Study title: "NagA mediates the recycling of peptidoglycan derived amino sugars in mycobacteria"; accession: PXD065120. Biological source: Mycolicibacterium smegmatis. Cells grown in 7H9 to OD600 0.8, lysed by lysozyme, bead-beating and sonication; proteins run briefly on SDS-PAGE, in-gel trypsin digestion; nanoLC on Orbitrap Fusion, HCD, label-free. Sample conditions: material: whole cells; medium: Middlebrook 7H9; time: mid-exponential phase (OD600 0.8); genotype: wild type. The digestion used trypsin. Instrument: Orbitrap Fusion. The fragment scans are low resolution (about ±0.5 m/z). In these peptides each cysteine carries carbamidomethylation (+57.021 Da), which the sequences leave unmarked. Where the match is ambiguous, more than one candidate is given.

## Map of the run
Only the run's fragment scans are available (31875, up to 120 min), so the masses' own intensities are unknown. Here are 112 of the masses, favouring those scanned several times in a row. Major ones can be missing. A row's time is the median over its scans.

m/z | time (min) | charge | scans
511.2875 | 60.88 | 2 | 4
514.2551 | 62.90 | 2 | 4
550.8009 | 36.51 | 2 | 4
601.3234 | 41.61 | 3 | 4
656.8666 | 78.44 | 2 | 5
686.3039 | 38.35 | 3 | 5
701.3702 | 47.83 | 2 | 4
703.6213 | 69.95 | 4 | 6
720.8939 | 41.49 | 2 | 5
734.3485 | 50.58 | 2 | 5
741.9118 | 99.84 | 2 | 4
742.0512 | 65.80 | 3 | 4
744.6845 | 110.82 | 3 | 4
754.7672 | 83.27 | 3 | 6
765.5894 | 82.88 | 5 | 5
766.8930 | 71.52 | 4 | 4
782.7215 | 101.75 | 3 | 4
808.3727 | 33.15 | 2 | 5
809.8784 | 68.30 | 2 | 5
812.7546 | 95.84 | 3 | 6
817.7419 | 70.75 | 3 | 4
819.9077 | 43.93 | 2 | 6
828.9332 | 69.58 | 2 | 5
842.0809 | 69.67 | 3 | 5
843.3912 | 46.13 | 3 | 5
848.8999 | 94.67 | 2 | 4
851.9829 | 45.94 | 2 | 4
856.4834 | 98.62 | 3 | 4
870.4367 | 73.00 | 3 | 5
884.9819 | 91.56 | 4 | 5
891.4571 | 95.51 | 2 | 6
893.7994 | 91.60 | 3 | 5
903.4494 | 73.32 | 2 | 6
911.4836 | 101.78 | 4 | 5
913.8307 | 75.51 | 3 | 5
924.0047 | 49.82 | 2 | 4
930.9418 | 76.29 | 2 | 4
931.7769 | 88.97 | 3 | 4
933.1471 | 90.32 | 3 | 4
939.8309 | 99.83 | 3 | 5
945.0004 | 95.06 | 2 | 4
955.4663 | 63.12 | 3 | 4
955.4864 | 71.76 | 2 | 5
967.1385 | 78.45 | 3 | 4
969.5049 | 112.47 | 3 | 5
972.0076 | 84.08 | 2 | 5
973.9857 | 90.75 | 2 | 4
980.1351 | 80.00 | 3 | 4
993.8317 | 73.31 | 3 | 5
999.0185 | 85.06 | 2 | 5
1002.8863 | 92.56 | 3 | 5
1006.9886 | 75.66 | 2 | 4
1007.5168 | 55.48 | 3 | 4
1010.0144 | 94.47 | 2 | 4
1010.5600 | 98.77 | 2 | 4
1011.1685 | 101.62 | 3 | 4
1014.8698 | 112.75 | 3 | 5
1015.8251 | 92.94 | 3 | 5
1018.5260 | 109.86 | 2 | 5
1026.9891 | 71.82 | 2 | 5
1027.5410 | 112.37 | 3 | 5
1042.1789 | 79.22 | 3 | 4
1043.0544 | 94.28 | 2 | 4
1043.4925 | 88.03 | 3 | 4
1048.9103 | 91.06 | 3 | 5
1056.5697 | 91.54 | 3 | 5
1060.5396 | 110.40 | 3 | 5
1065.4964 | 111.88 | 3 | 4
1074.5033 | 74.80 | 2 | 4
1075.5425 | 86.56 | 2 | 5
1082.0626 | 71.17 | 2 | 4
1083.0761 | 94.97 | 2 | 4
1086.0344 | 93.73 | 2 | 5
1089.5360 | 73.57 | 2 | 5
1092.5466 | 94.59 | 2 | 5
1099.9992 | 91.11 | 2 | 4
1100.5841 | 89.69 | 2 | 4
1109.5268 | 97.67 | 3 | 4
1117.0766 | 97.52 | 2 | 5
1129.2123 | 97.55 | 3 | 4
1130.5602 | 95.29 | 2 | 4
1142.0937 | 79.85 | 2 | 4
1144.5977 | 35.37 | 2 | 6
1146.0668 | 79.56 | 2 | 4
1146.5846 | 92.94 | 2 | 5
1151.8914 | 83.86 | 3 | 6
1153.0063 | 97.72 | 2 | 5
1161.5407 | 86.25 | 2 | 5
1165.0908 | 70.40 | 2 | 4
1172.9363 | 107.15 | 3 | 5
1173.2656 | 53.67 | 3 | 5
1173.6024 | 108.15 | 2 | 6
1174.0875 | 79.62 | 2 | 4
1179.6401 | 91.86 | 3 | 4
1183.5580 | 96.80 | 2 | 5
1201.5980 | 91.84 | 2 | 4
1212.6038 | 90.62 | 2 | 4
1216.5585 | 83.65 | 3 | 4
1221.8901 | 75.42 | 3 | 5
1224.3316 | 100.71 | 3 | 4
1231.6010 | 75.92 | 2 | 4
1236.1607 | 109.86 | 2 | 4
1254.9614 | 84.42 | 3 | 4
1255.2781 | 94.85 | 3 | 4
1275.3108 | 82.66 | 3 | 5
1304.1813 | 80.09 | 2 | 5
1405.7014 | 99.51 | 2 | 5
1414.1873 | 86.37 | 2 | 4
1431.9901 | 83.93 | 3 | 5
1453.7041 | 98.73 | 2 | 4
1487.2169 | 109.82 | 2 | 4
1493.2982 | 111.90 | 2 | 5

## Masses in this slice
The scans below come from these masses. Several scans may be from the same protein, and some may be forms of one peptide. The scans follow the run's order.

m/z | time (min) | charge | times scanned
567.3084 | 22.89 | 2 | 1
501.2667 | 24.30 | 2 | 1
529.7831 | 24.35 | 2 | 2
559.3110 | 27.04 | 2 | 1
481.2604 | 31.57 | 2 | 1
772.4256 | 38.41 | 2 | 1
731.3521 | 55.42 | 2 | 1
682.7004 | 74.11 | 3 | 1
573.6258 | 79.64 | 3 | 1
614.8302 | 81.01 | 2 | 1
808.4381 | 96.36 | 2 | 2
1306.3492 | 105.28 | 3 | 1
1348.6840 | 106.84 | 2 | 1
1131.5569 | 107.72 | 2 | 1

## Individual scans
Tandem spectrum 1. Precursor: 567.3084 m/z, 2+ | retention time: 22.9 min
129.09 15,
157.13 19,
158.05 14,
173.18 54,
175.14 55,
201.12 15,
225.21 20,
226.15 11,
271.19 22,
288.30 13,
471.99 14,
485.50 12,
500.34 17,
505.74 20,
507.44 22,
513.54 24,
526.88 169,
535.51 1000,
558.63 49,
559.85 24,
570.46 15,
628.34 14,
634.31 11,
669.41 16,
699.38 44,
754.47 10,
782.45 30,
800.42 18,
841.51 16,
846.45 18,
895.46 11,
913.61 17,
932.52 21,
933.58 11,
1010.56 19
Proposed peptides:
1) RITEGAAM[Oxidation]IR	90%
Identified fragments:
m/z 175.14: y1
m/z 699.38: b7
m/z 271.19: y2-NH3

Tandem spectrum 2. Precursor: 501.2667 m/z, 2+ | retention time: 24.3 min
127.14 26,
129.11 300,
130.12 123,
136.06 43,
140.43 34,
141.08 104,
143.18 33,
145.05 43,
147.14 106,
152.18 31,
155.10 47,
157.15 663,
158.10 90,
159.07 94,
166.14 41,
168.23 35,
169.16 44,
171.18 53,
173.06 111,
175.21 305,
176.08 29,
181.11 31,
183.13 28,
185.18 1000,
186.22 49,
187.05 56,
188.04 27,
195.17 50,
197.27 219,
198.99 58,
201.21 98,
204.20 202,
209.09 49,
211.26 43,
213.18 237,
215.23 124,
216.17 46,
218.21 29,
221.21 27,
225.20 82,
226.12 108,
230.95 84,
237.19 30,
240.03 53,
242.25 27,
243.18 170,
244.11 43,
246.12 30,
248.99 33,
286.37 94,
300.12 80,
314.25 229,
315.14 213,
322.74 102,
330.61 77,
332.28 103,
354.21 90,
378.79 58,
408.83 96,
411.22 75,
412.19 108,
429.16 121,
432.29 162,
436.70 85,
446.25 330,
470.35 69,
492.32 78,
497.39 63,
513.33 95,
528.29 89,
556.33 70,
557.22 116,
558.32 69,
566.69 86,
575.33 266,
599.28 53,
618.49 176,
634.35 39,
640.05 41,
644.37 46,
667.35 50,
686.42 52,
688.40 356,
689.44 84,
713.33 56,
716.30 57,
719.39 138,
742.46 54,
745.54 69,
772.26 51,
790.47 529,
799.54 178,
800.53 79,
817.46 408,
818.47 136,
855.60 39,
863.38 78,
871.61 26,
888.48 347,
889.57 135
Proposed peptides:
1) LAELENQGK	99%
Identified fragments:
m/z 185.18: b2
m/z 157.15: a2
m/z 817.46: y7
m/z 688.40: y6
m/z 888.48: y8
m/z 446.25: y4
m/z 129.11: y1-H2O
m/z 575.33: y5
m/z 314.25: b3
m/z 204.20: y2
m/z 818.47: y7 isotope
m/z 889.57: y8 isotope
m/z 147.14: y1
m/z 332.28: y3
m/z 689.44: y6 isotope
m/z 556.33: b5
m/z 855.60: b8

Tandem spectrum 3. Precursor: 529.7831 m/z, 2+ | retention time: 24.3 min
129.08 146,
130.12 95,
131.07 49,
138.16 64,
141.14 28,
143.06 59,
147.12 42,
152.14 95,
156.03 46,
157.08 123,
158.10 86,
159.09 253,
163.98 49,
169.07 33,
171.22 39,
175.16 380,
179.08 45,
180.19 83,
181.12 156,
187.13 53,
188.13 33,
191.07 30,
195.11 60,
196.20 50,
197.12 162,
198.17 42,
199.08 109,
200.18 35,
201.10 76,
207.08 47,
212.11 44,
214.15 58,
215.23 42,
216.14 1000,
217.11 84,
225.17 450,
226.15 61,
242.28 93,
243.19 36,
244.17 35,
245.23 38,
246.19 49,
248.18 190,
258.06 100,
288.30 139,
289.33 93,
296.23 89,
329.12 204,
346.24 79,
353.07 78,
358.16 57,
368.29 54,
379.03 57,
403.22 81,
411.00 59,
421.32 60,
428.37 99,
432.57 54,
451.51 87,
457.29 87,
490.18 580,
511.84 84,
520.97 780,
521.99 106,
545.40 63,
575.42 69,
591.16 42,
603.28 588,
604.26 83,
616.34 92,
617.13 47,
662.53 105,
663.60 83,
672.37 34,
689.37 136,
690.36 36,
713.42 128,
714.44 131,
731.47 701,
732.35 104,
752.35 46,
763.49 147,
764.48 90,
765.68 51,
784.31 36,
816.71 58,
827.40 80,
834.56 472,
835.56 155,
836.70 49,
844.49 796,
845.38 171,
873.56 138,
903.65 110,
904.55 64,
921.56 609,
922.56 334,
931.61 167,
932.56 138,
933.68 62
Proposed peptides:
1) HSATSSLLSR	99%
Identified fragments:
m/z 520.97: parent-H2O++
m/z 921.56: y9
m/z 834.56: y8
m/z 225.17: b2
m/z 175.16: y1
m/z 922.56: y9 isotope
m/z 197.12: a2
m/z 835.56: y8 isotope
m/z 763.49: y7
m/z 288.30: y5++
m/z 157.08: y1-H2O
m/z 662.53: y6
m/z 764.48: y7 isotope
m/z 296.23: b3
m/z 575.42: y5
m/z 207.08: b2-H2O
m/z 245.23: y2-NH3

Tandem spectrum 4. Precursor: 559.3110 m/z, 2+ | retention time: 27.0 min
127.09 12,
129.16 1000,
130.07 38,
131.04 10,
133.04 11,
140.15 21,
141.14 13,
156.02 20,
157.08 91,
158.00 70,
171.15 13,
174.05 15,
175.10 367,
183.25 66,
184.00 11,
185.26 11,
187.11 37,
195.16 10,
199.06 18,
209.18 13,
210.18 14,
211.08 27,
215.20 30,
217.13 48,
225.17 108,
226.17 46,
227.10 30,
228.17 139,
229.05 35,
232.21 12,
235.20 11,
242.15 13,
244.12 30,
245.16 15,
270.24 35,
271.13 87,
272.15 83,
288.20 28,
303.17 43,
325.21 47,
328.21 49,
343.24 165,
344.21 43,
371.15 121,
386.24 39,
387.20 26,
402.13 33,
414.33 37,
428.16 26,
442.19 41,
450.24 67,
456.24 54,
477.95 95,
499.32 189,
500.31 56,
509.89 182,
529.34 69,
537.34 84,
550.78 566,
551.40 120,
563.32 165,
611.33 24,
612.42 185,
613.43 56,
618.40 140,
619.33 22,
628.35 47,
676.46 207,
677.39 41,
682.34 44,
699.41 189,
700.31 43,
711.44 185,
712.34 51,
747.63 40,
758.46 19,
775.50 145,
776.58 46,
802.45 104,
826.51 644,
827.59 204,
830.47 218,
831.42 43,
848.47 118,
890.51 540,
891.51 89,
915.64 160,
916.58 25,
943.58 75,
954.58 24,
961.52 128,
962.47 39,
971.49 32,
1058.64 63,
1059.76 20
Proposed peptides:
1) RITEGAAMIR	99%
Identified fragments:
m/z 129.16: a1
m/z 175.10: y1
m/z 830.47: b8
m/z 699.41: b7
m/z 343.24: a3
m/z 618.40: y6
m/z 961.52: y9
m/z 371.15: b3
m/z 848.47: y8
m/z 802.45: a8
m/z 157.08: y1-H2O
m/z 529.34: a5
m/z 500.31: b4
m/z 628.35: b6
m/z 682.34: b7-NH3
m/z 700.31: b7 isotope
m/z 962.47: y9 isotope
m/z 288.20: y2
m/z 611.33: b6-NH3
m/z 619.33: y6 isotope

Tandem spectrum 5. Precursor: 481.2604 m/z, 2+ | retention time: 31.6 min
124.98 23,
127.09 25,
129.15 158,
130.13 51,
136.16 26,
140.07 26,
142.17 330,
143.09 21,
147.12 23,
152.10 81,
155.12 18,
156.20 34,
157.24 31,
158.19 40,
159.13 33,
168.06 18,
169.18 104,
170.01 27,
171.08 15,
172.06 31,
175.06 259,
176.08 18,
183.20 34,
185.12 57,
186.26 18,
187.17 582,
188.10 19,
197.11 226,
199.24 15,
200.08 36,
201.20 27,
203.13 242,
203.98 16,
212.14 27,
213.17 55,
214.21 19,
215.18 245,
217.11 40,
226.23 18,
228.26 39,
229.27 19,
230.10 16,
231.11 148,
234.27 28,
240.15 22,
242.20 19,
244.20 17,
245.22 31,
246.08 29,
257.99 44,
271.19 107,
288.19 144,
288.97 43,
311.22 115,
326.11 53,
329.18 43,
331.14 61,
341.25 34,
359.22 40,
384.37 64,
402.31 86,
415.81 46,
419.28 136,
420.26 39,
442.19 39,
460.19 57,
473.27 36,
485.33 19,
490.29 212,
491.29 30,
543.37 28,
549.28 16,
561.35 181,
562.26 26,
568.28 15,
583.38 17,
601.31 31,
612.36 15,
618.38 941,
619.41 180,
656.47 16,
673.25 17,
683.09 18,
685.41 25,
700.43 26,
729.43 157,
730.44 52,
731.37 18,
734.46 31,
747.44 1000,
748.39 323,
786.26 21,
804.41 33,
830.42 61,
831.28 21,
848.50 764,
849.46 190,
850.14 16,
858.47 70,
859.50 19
Relative to scan 4, this peptide measures about 156.10 Da lighter. Recurring here: that scan's y1, y2, y6 and y8. Shifted by that mass: that scan's b3 to 215.18 (b2 here).
Proposed peptides:
1) ITEGAAMIR	99%
Identified fragments:
m/z 747.44: y7
m/z 618.38: y6
m/z 848.50: y8
m/z 187.17: a2
m/z 748.39: y7 isotope
m/z 175.06: y1
m/z 215.18: b2
m/z 197.11: b2-H2O
m/z 490.29: y4
m/z 849.46: y8 isotope
m/z 561.35: y5
m/z 619.41: y6 isotope
m/z 729.43: y7-H2O
m/z 288.19: y2
m/z 419.28: y3
m/z 271.19: y2-NH3
m/z 402.31: y3-NH3
m/z 830.42: y8-H2O
m/z 326.11: b3-H2O
m/z 158.19: y1-NH3
m/z 420.26: y3 isotope
m/z 473.27: y4-NH3
m/z 601.31: y6-NH3
m/z 491.29: y4 isotope
m/z 562.26: y5 isotope
m/z 831.28: y8-H2O isotope

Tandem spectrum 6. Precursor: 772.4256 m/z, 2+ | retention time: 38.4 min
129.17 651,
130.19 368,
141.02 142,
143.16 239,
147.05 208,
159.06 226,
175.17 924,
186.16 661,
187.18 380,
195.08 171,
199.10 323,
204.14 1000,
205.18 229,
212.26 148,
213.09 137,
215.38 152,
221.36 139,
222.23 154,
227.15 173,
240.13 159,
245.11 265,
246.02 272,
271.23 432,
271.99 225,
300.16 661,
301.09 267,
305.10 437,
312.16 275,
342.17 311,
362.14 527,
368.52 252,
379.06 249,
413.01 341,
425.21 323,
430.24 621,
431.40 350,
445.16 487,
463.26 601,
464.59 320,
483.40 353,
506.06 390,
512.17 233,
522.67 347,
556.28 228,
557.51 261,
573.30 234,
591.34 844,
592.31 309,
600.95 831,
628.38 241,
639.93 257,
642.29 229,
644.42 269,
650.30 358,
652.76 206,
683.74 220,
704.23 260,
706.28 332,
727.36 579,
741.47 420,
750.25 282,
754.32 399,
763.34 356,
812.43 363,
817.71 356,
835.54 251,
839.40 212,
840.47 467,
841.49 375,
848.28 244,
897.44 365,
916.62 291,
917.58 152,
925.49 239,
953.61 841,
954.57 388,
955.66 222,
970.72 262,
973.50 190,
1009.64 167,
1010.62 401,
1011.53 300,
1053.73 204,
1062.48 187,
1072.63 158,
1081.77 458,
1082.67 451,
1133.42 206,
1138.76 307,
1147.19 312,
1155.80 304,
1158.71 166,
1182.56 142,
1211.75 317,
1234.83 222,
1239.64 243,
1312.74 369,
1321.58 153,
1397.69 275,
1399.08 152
Proposed peptides:
1) AGERDVVLLGATGTGK	99%
Identified fragments:
m/z 204.14: y2
m/z 591.34: y7
m/z 953.61: b9
m/z 186.16: y2-H2O
m/z 129.17: b2
m/z 463.26: y5
m/z 727.36: b7
m/z 362.14: y4
m/z 840.47: b8
m/z 305.10: y3
m/z 1010.62: b10
m/z 954.57: b9 isotope
m/z 763.34: parent-H2O++
m/z 592.31: y7 isotope
m/z 1011.53: b10 isotope
m/z 916.62: y10
m/z 1397.69: b15
m/z 1239.64: b13
m/z 628.38: b6
m/z 573.30: y7-H2O
m/z 512.17: b5-NH3
m/z 147.05: y1
m/z 240.13: b3-H2O
m/z 917.58: y10 isotope
m/z 1182.56: b12

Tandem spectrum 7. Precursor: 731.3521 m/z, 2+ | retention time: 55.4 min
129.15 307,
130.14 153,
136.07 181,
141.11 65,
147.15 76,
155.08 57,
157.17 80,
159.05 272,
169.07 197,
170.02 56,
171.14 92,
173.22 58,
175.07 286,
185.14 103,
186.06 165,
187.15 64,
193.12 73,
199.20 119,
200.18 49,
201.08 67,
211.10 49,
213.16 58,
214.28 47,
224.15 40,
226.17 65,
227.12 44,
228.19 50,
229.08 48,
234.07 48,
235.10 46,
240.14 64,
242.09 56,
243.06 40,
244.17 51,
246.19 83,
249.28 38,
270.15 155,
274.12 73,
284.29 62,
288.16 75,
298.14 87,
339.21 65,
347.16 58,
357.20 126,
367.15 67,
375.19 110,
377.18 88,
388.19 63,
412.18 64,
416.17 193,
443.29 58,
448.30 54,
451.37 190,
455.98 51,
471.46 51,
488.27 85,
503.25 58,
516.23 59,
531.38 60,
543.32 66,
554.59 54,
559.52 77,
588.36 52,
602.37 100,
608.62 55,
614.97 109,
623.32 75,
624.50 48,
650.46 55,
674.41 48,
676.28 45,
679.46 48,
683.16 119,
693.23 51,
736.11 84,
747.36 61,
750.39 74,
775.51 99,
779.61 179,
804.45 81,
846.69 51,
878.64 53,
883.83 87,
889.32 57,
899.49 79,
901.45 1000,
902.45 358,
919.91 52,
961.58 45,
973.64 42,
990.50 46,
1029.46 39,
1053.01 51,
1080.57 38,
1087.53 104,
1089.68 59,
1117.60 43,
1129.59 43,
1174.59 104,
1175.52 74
Proposed peptides:
1) SSISWPGSEDAVAR	99%
Identified fragments:
m/z 901.45: y9
m/z 902.45: y9 isotope
m/z 175.07: b2 or y1
m/z 159.05: immonium W
m/z 416.17: y4
m/z 451.37: y9++
m/z 270.15: b3-H2O
m/z 357.20: b4-H2O
m/z 375.19: b4
m/z 1087.53: y10
m/z 1174.59: y11
m/z 246.19: y2
m/z 804.45: y8
m/z 147.15: a2
m/z 288.16: b3
m/z 1175.52: y11 isotope
m/z 543.32: b5-H2O
m/z 747.36: y7
m/z 531.38: y5
m/z 347.16: a4
m/z 228.19: y2-H2O
m/z 1117.60: b11

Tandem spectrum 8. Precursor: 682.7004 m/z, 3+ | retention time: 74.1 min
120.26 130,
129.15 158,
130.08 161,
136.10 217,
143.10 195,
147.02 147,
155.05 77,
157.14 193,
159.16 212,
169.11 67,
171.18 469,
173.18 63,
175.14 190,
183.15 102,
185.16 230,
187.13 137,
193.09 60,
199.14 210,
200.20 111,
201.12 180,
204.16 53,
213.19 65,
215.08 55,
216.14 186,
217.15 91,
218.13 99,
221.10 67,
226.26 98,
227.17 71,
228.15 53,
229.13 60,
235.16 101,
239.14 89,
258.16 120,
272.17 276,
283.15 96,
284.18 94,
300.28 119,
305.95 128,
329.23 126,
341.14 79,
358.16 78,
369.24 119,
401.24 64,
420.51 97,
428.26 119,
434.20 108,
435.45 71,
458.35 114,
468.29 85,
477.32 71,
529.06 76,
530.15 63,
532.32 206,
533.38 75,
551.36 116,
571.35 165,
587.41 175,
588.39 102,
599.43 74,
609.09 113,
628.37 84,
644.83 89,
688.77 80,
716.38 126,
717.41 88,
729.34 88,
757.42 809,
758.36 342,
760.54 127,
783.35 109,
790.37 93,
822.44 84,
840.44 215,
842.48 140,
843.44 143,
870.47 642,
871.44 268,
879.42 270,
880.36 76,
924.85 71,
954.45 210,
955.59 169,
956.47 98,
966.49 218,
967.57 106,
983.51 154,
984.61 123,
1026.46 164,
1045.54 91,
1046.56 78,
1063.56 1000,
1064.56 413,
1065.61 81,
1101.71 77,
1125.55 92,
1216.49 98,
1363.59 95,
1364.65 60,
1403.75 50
Proposed peptides:
1) VRGDTVEIIPSYEELAVR	99%
Identified fragments:
m/z 1063.56: y9
m/z 757.42: b7
m/z 870.47: b8
m/z 1064.56: y9 isotope
m/z 758.36: b7 isotope
m/z 879.42: y7
m/z 871.44: b8 isotope
m/z 966.49: y8
m/z 136.10: immonium Y
m/z 157.14: y1-H2O or b3++
m/z 175.14: y1
m/z 587.41: y5
m/z 983.51: b9
m/z 842.48: a8 or b15-H2O++
m/z 716.38: y6
m/z 984.61: b9 isotope
m/z 428.26: b4
m/z 458.35: y4
m/z 967.57: y8 isotope
m/z 239.14: b2-NH3
m/z 628.37: b6
m/z 880.36: y7 isotope
m/z 173.18: y3++

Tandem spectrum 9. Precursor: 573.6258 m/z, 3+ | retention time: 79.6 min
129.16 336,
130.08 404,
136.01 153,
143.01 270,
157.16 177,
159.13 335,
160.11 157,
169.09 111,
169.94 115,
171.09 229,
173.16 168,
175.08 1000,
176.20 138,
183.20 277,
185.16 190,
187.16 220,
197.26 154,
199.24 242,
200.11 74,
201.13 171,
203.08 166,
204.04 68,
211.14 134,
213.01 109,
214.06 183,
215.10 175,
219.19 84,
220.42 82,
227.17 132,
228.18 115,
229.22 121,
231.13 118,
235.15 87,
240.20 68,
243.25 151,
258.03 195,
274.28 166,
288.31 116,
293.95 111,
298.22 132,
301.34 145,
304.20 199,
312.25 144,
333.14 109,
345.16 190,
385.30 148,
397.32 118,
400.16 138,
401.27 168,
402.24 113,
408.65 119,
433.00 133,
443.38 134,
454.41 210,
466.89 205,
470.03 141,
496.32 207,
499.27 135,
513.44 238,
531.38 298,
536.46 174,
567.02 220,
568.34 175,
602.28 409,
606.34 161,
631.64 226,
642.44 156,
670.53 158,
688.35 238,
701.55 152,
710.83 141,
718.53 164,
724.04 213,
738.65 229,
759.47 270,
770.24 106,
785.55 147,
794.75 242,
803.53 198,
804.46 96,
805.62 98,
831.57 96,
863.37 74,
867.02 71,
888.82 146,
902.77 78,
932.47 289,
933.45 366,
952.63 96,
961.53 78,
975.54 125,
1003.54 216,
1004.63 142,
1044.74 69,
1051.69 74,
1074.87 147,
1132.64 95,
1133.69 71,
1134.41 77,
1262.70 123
Proposed peptides:
1) MAAAIESIEKELEER	99%
Identified fragments:
m/z 175.08: y1
m/z 932.47: y7
m/z 794.75: y14++
m/z 631.64: y10++
m/z 567.02: y9++
m/z 466.89: y7++
m/z 304.20: y2
m/z 803.53: y6
m/z 345.16: b4
m/z 185.16: b2-H2O
m/z 203.08: b2
m/z 804.46: y6 isotope
m/z 1132.64: y9
m/z 1133.69: y9 isotope
m/z 1044.74: b10

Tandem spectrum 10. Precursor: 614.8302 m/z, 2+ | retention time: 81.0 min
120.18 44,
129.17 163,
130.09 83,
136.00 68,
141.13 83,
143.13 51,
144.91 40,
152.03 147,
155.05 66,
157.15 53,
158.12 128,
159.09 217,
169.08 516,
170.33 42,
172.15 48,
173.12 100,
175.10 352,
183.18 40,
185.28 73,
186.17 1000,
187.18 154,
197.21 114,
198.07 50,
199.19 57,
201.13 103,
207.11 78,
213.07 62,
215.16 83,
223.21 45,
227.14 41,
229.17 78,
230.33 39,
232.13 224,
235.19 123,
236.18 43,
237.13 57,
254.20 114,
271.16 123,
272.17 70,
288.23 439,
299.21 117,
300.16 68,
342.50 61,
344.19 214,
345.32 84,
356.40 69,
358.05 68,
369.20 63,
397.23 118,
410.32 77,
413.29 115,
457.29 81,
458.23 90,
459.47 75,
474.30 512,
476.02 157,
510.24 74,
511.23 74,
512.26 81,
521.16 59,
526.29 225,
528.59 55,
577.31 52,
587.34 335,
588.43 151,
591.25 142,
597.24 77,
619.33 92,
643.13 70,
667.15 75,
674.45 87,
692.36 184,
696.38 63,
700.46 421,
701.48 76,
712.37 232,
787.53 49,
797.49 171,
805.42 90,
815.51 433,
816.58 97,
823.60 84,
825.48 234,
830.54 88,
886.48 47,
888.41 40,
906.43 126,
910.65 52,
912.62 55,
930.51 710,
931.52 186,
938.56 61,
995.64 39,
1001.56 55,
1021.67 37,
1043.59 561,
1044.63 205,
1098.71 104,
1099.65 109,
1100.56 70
Proposed peptides:
1) GQIDDLIGEIR	99%
Identified fragments:
m/z 186.17: b2
m/z 930.51: y8
m/z 1043.59: y9
m/z 169.08: b2-NH3
m/z 474.30: y4
m/z 288.23: y2
m/z 815.51: y7
m/z 700.46: y6
m/z 175.10: y1
m/z 587.34: y5
m/z 1044.63: y9 isotope
m/z 931.52: y8 isotope
m/z 797.49: y7-H2O
m/z 588.43: y5 isotope
m/z 158.12: a2 or y1-NH3
m/z 271.16: a3 or y2-NH3
m/z 397.23: b4-NH3
m/z 299.21: b3
m/z 816.58: y7 isotope
m/z 512.26: b5-NH3
m/z 457.29: y4-NH3
m/z 701.48: y6 isotope
m/z 157.15: y1-H2O

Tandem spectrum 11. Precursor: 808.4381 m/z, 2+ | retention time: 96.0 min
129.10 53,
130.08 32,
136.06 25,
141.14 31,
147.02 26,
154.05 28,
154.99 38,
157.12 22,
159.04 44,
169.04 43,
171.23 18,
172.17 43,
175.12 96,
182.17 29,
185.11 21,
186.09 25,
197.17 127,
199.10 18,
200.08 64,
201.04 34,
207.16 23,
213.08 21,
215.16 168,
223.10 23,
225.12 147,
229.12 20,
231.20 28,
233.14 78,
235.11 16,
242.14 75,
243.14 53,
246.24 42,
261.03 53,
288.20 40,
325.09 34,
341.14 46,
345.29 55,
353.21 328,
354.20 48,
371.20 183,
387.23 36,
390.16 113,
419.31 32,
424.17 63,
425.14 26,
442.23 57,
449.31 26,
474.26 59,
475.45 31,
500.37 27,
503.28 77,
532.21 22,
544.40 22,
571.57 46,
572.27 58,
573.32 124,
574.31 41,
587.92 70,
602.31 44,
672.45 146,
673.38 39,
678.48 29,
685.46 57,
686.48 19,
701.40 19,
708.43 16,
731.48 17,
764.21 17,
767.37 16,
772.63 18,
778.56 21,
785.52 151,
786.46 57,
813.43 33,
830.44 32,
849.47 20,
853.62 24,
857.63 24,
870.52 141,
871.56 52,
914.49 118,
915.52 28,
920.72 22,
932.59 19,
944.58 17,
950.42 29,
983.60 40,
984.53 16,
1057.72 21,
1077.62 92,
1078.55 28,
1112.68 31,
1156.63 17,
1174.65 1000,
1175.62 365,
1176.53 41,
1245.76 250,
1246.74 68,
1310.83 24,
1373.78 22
Proposed peptides:
1) ELQAPYELVVEVAR	99%
Identified fragments:
m/z 1174.65: y10
m/z 1175.62: y10 isotope
m/z 353.21: b3-H2O
m/z 1245.76: y11
m/z 371.20: b3
m/z 215.16: a2
m/z 785.52: y7
m/z 225.12: b2-H2O
m/z 672.45: y6
m/z 573.32: y5
m/z 914.49: y8
m/z 175.12: y1
m/z 1077.62: y9
m/z 1246.74: y11 isotope
m/z 424.17: b4-H2O
m/z 474.26: y4
m/z 786.46: y7 isotope
m/z 685.46: b6-NH3
m/z 442.23: b4
m/z 345.29: y3
m/z 246.24: y2
m/z 574.31: y5 isotope
m/z 673.38: y6 isotope
m/z 813.43: b7-H2O
m/z 1078.55: y9 isotope
m/z 915.52: y8 isotope
m/z 136.06: immonium Y
m/z 157.12: y1-H2O
m/z 1373.78: y12
m/z 229.12: y2-NH3
m/z 686.48: b6-NH3 isotope
m/z 1156.63: y10-H2O

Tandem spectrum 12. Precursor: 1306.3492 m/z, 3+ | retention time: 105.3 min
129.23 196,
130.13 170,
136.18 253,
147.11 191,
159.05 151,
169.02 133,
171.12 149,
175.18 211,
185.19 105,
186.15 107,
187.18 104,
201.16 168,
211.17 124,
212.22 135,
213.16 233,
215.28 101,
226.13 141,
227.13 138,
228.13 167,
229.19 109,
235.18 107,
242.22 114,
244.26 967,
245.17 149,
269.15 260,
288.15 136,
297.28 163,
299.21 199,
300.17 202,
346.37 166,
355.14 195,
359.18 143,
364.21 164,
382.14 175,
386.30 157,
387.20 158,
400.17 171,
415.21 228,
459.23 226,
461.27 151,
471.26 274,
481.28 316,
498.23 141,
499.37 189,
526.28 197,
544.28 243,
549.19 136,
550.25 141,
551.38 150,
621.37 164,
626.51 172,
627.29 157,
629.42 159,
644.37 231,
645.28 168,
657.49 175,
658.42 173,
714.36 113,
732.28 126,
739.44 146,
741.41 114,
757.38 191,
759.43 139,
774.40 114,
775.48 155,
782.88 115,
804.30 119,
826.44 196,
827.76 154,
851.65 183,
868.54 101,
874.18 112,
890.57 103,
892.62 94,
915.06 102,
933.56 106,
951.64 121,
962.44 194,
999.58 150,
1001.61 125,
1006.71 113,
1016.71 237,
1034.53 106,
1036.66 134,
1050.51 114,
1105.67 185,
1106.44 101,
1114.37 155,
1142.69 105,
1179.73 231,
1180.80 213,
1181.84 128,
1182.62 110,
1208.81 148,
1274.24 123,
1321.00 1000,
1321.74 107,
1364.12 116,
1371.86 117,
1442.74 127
Proposed peptides:
1) IGQTVYLSATPGPYEISQAGGEFVEQVIRPTGLVDPK	90%
Identified fragments:
m/z 244.26: y2
m/z 481.28: b5-H2O
m/z 136.18: immonium Y
m/z 644.37: b6-H2O
m/z 299.21: b3
m/z 826.44: y8
m/z 147.11: y1
m/z 499.37: b5
m/z 400.17: b4
m/z 1114.37: y21++
m/z 775.48: b7
m/z 171.12: b2
m/z 359.18: y3
m/z 1442.74: y27++
m/z 1006.71: y19++
m/z 1034.53: b10
m/z 933.56: b9

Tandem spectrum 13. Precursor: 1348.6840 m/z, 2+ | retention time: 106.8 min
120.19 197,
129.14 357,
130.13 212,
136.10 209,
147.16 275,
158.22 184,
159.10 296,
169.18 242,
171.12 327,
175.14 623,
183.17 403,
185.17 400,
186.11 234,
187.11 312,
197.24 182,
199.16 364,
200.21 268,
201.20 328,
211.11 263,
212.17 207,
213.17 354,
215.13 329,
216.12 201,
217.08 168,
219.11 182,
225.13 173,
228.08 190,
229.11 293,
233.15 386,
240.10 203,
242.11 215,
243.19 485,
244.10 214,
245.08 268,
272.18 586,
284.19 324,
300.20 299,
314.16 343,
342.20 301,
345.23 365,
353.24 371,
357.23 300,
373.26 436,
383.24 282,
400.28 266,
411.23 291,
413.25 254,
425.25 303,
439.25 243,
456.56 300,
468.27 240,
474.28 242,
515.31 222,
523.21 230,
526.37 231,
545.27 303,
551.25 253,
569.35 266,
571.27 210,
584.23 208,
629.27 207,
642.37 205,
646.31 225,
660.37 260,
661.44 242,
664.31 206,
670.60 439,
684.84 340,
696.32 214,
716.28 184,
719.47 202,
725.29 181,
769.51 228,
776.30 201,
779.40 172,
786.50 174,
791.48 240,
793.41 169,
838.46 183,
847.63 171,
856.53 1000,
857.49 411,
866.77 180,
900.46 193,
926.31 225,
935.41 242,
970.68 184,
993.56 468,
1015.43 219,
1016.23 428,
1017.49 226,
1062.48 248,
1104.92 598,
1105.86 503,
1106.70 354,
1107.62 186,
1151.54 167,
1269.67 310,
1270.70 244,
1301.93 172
Proposed peptides:
1) IEFFGDEIEALYYLHPLTGDVVR	99%
Identified fragments:
m/z 856.53: y8
m/z 175.14: y1
m/z 243.19: b2
m/z 993.56: y9
m/z 373.26: y3
m/z 857.49: y8 isotope
m/z 1106.70: y10
m/z 215.13: a2
m/z 1269.67: y11
m/z 545.27: y5
m/z 1062.48: b9-H2O
m/z 1270.70: y11 isotope
m/z 646.31: y6
m/z 136.10: immonium Y
m/z 120.19: immonium F
m/z 1107.62: y10 isotope
m/z 838.46: b7 or y8-H2O
m/z 225.13: b2-H2O
m/z 1151.54: b10

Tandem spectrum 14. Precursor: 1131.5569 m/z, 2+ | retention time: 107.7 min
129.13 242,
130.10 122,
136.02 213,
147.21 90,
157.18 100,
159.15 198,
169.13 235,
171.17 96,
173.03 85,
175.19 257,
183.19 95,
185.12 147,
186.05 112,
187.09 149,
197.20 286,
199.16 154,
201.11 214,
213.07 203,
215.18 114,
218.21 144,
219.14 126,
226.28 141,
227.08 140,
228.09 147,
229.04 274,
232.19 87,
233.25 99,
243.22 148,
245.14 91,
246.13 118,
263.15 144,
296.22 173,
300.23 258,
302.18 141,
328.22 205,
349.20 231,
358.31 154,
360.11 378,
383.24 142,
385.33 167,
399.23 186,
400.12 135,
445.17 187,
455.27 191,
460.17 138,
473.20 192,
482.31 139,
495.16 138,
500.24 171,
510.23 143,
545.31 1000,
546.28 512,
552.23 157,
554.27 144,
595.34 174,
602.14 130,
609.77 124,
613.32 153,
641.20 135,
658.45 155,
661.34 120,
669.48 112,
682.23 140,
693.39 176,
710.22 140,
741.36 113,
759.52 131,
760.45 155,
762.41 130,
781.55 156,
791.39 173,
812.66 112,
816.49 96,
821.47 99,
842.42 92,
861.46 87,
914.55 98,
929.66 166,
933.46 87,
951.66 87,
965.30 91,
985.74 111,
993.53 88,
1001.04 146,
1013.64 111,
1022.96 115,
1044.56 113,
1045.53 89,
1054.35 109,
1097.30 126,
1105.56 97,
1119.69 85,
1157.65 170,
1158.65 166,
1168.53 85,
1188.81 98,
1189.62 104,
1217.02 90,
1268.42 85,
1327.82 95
Proposed peptides:
1) MSDPDM[Oxidation]IEGIIDAVTIPVMAK	99%
Identified fragments:
m/z 545.31: y5
m/z 129.13: y1-H2O
m/z 349.20: y3
m/z 201.11: b2-H2O or y2-NH3
m/z 1157.65: y11
m/z 929.66: y9
m/z 658.45: y6
m/z 218.21: y2
m/z 759.52: y7
m/z 219.14: b2
m/z 1044.56: y10
m/z 1105.56: b10
m/z 1327.82: y13
m/z 147.21: y1
m/z 1045.53: y10 isotope

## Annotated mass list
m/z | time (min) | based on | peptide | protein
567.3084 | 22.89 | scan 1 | RITEGAAM[Oxidation]IR | pdxS
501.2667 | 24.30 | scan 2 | LAELENQGK | uvrB
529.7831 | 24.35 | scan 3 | HSATSSLLSR | uvrB
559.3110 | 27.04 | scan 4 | RITEGAAMIR | pdxS
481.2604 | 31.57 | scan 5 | ITEGAAMIR | pdxS
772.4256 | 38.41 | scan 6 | AGERDVVLLGATGTGK | uvrB
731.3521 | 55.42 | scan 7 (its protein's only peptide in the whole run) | SSISWPGSEDAVAR | DinB-like domain-containing protein (A0QZ61) (rests on one peptide)
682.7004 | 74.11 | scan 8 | VRGDTVEIIPSYEELAVR | uvrB
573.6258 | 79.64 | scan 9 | MAAAIESIEKELEER | uvrB
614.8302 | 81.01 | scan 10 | GQIDDLIGEIR | uvrB
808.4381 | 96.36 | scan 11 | ELQAPYELVVEVAR | pdxS
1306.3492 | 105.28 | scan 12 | IGQTVYLSATPGPYEISQAGGEFVEQVIRPTGLVDPK | uvrB
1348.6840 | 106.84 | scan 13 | IEFFGDEIEALYYLHPLTGDVVR | uvrB
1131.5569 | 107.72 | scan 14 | MSDPDM[Oxidation]IEGIIDAVTIPVMAK | pdxS

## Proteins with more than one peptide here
- Scans 1, 4, 5, 11 and 14: 4 peptides of Pyridoxal 5'-phosphate synthase subunit PdxS (pdxS, A0QWG8). These scans cover residues 70-90, 147-156 and 197-210 of its 303 residues.
- Scans 2, 3, 6, 8, 9, 10, 12 and 13: 8 peptides of UvrABC system protein B (uvrB, A0QYX0). These scans cover residues 70-85, 164-173, 235-275, 295-318, 425-461 and 469-479 of its 736 residues.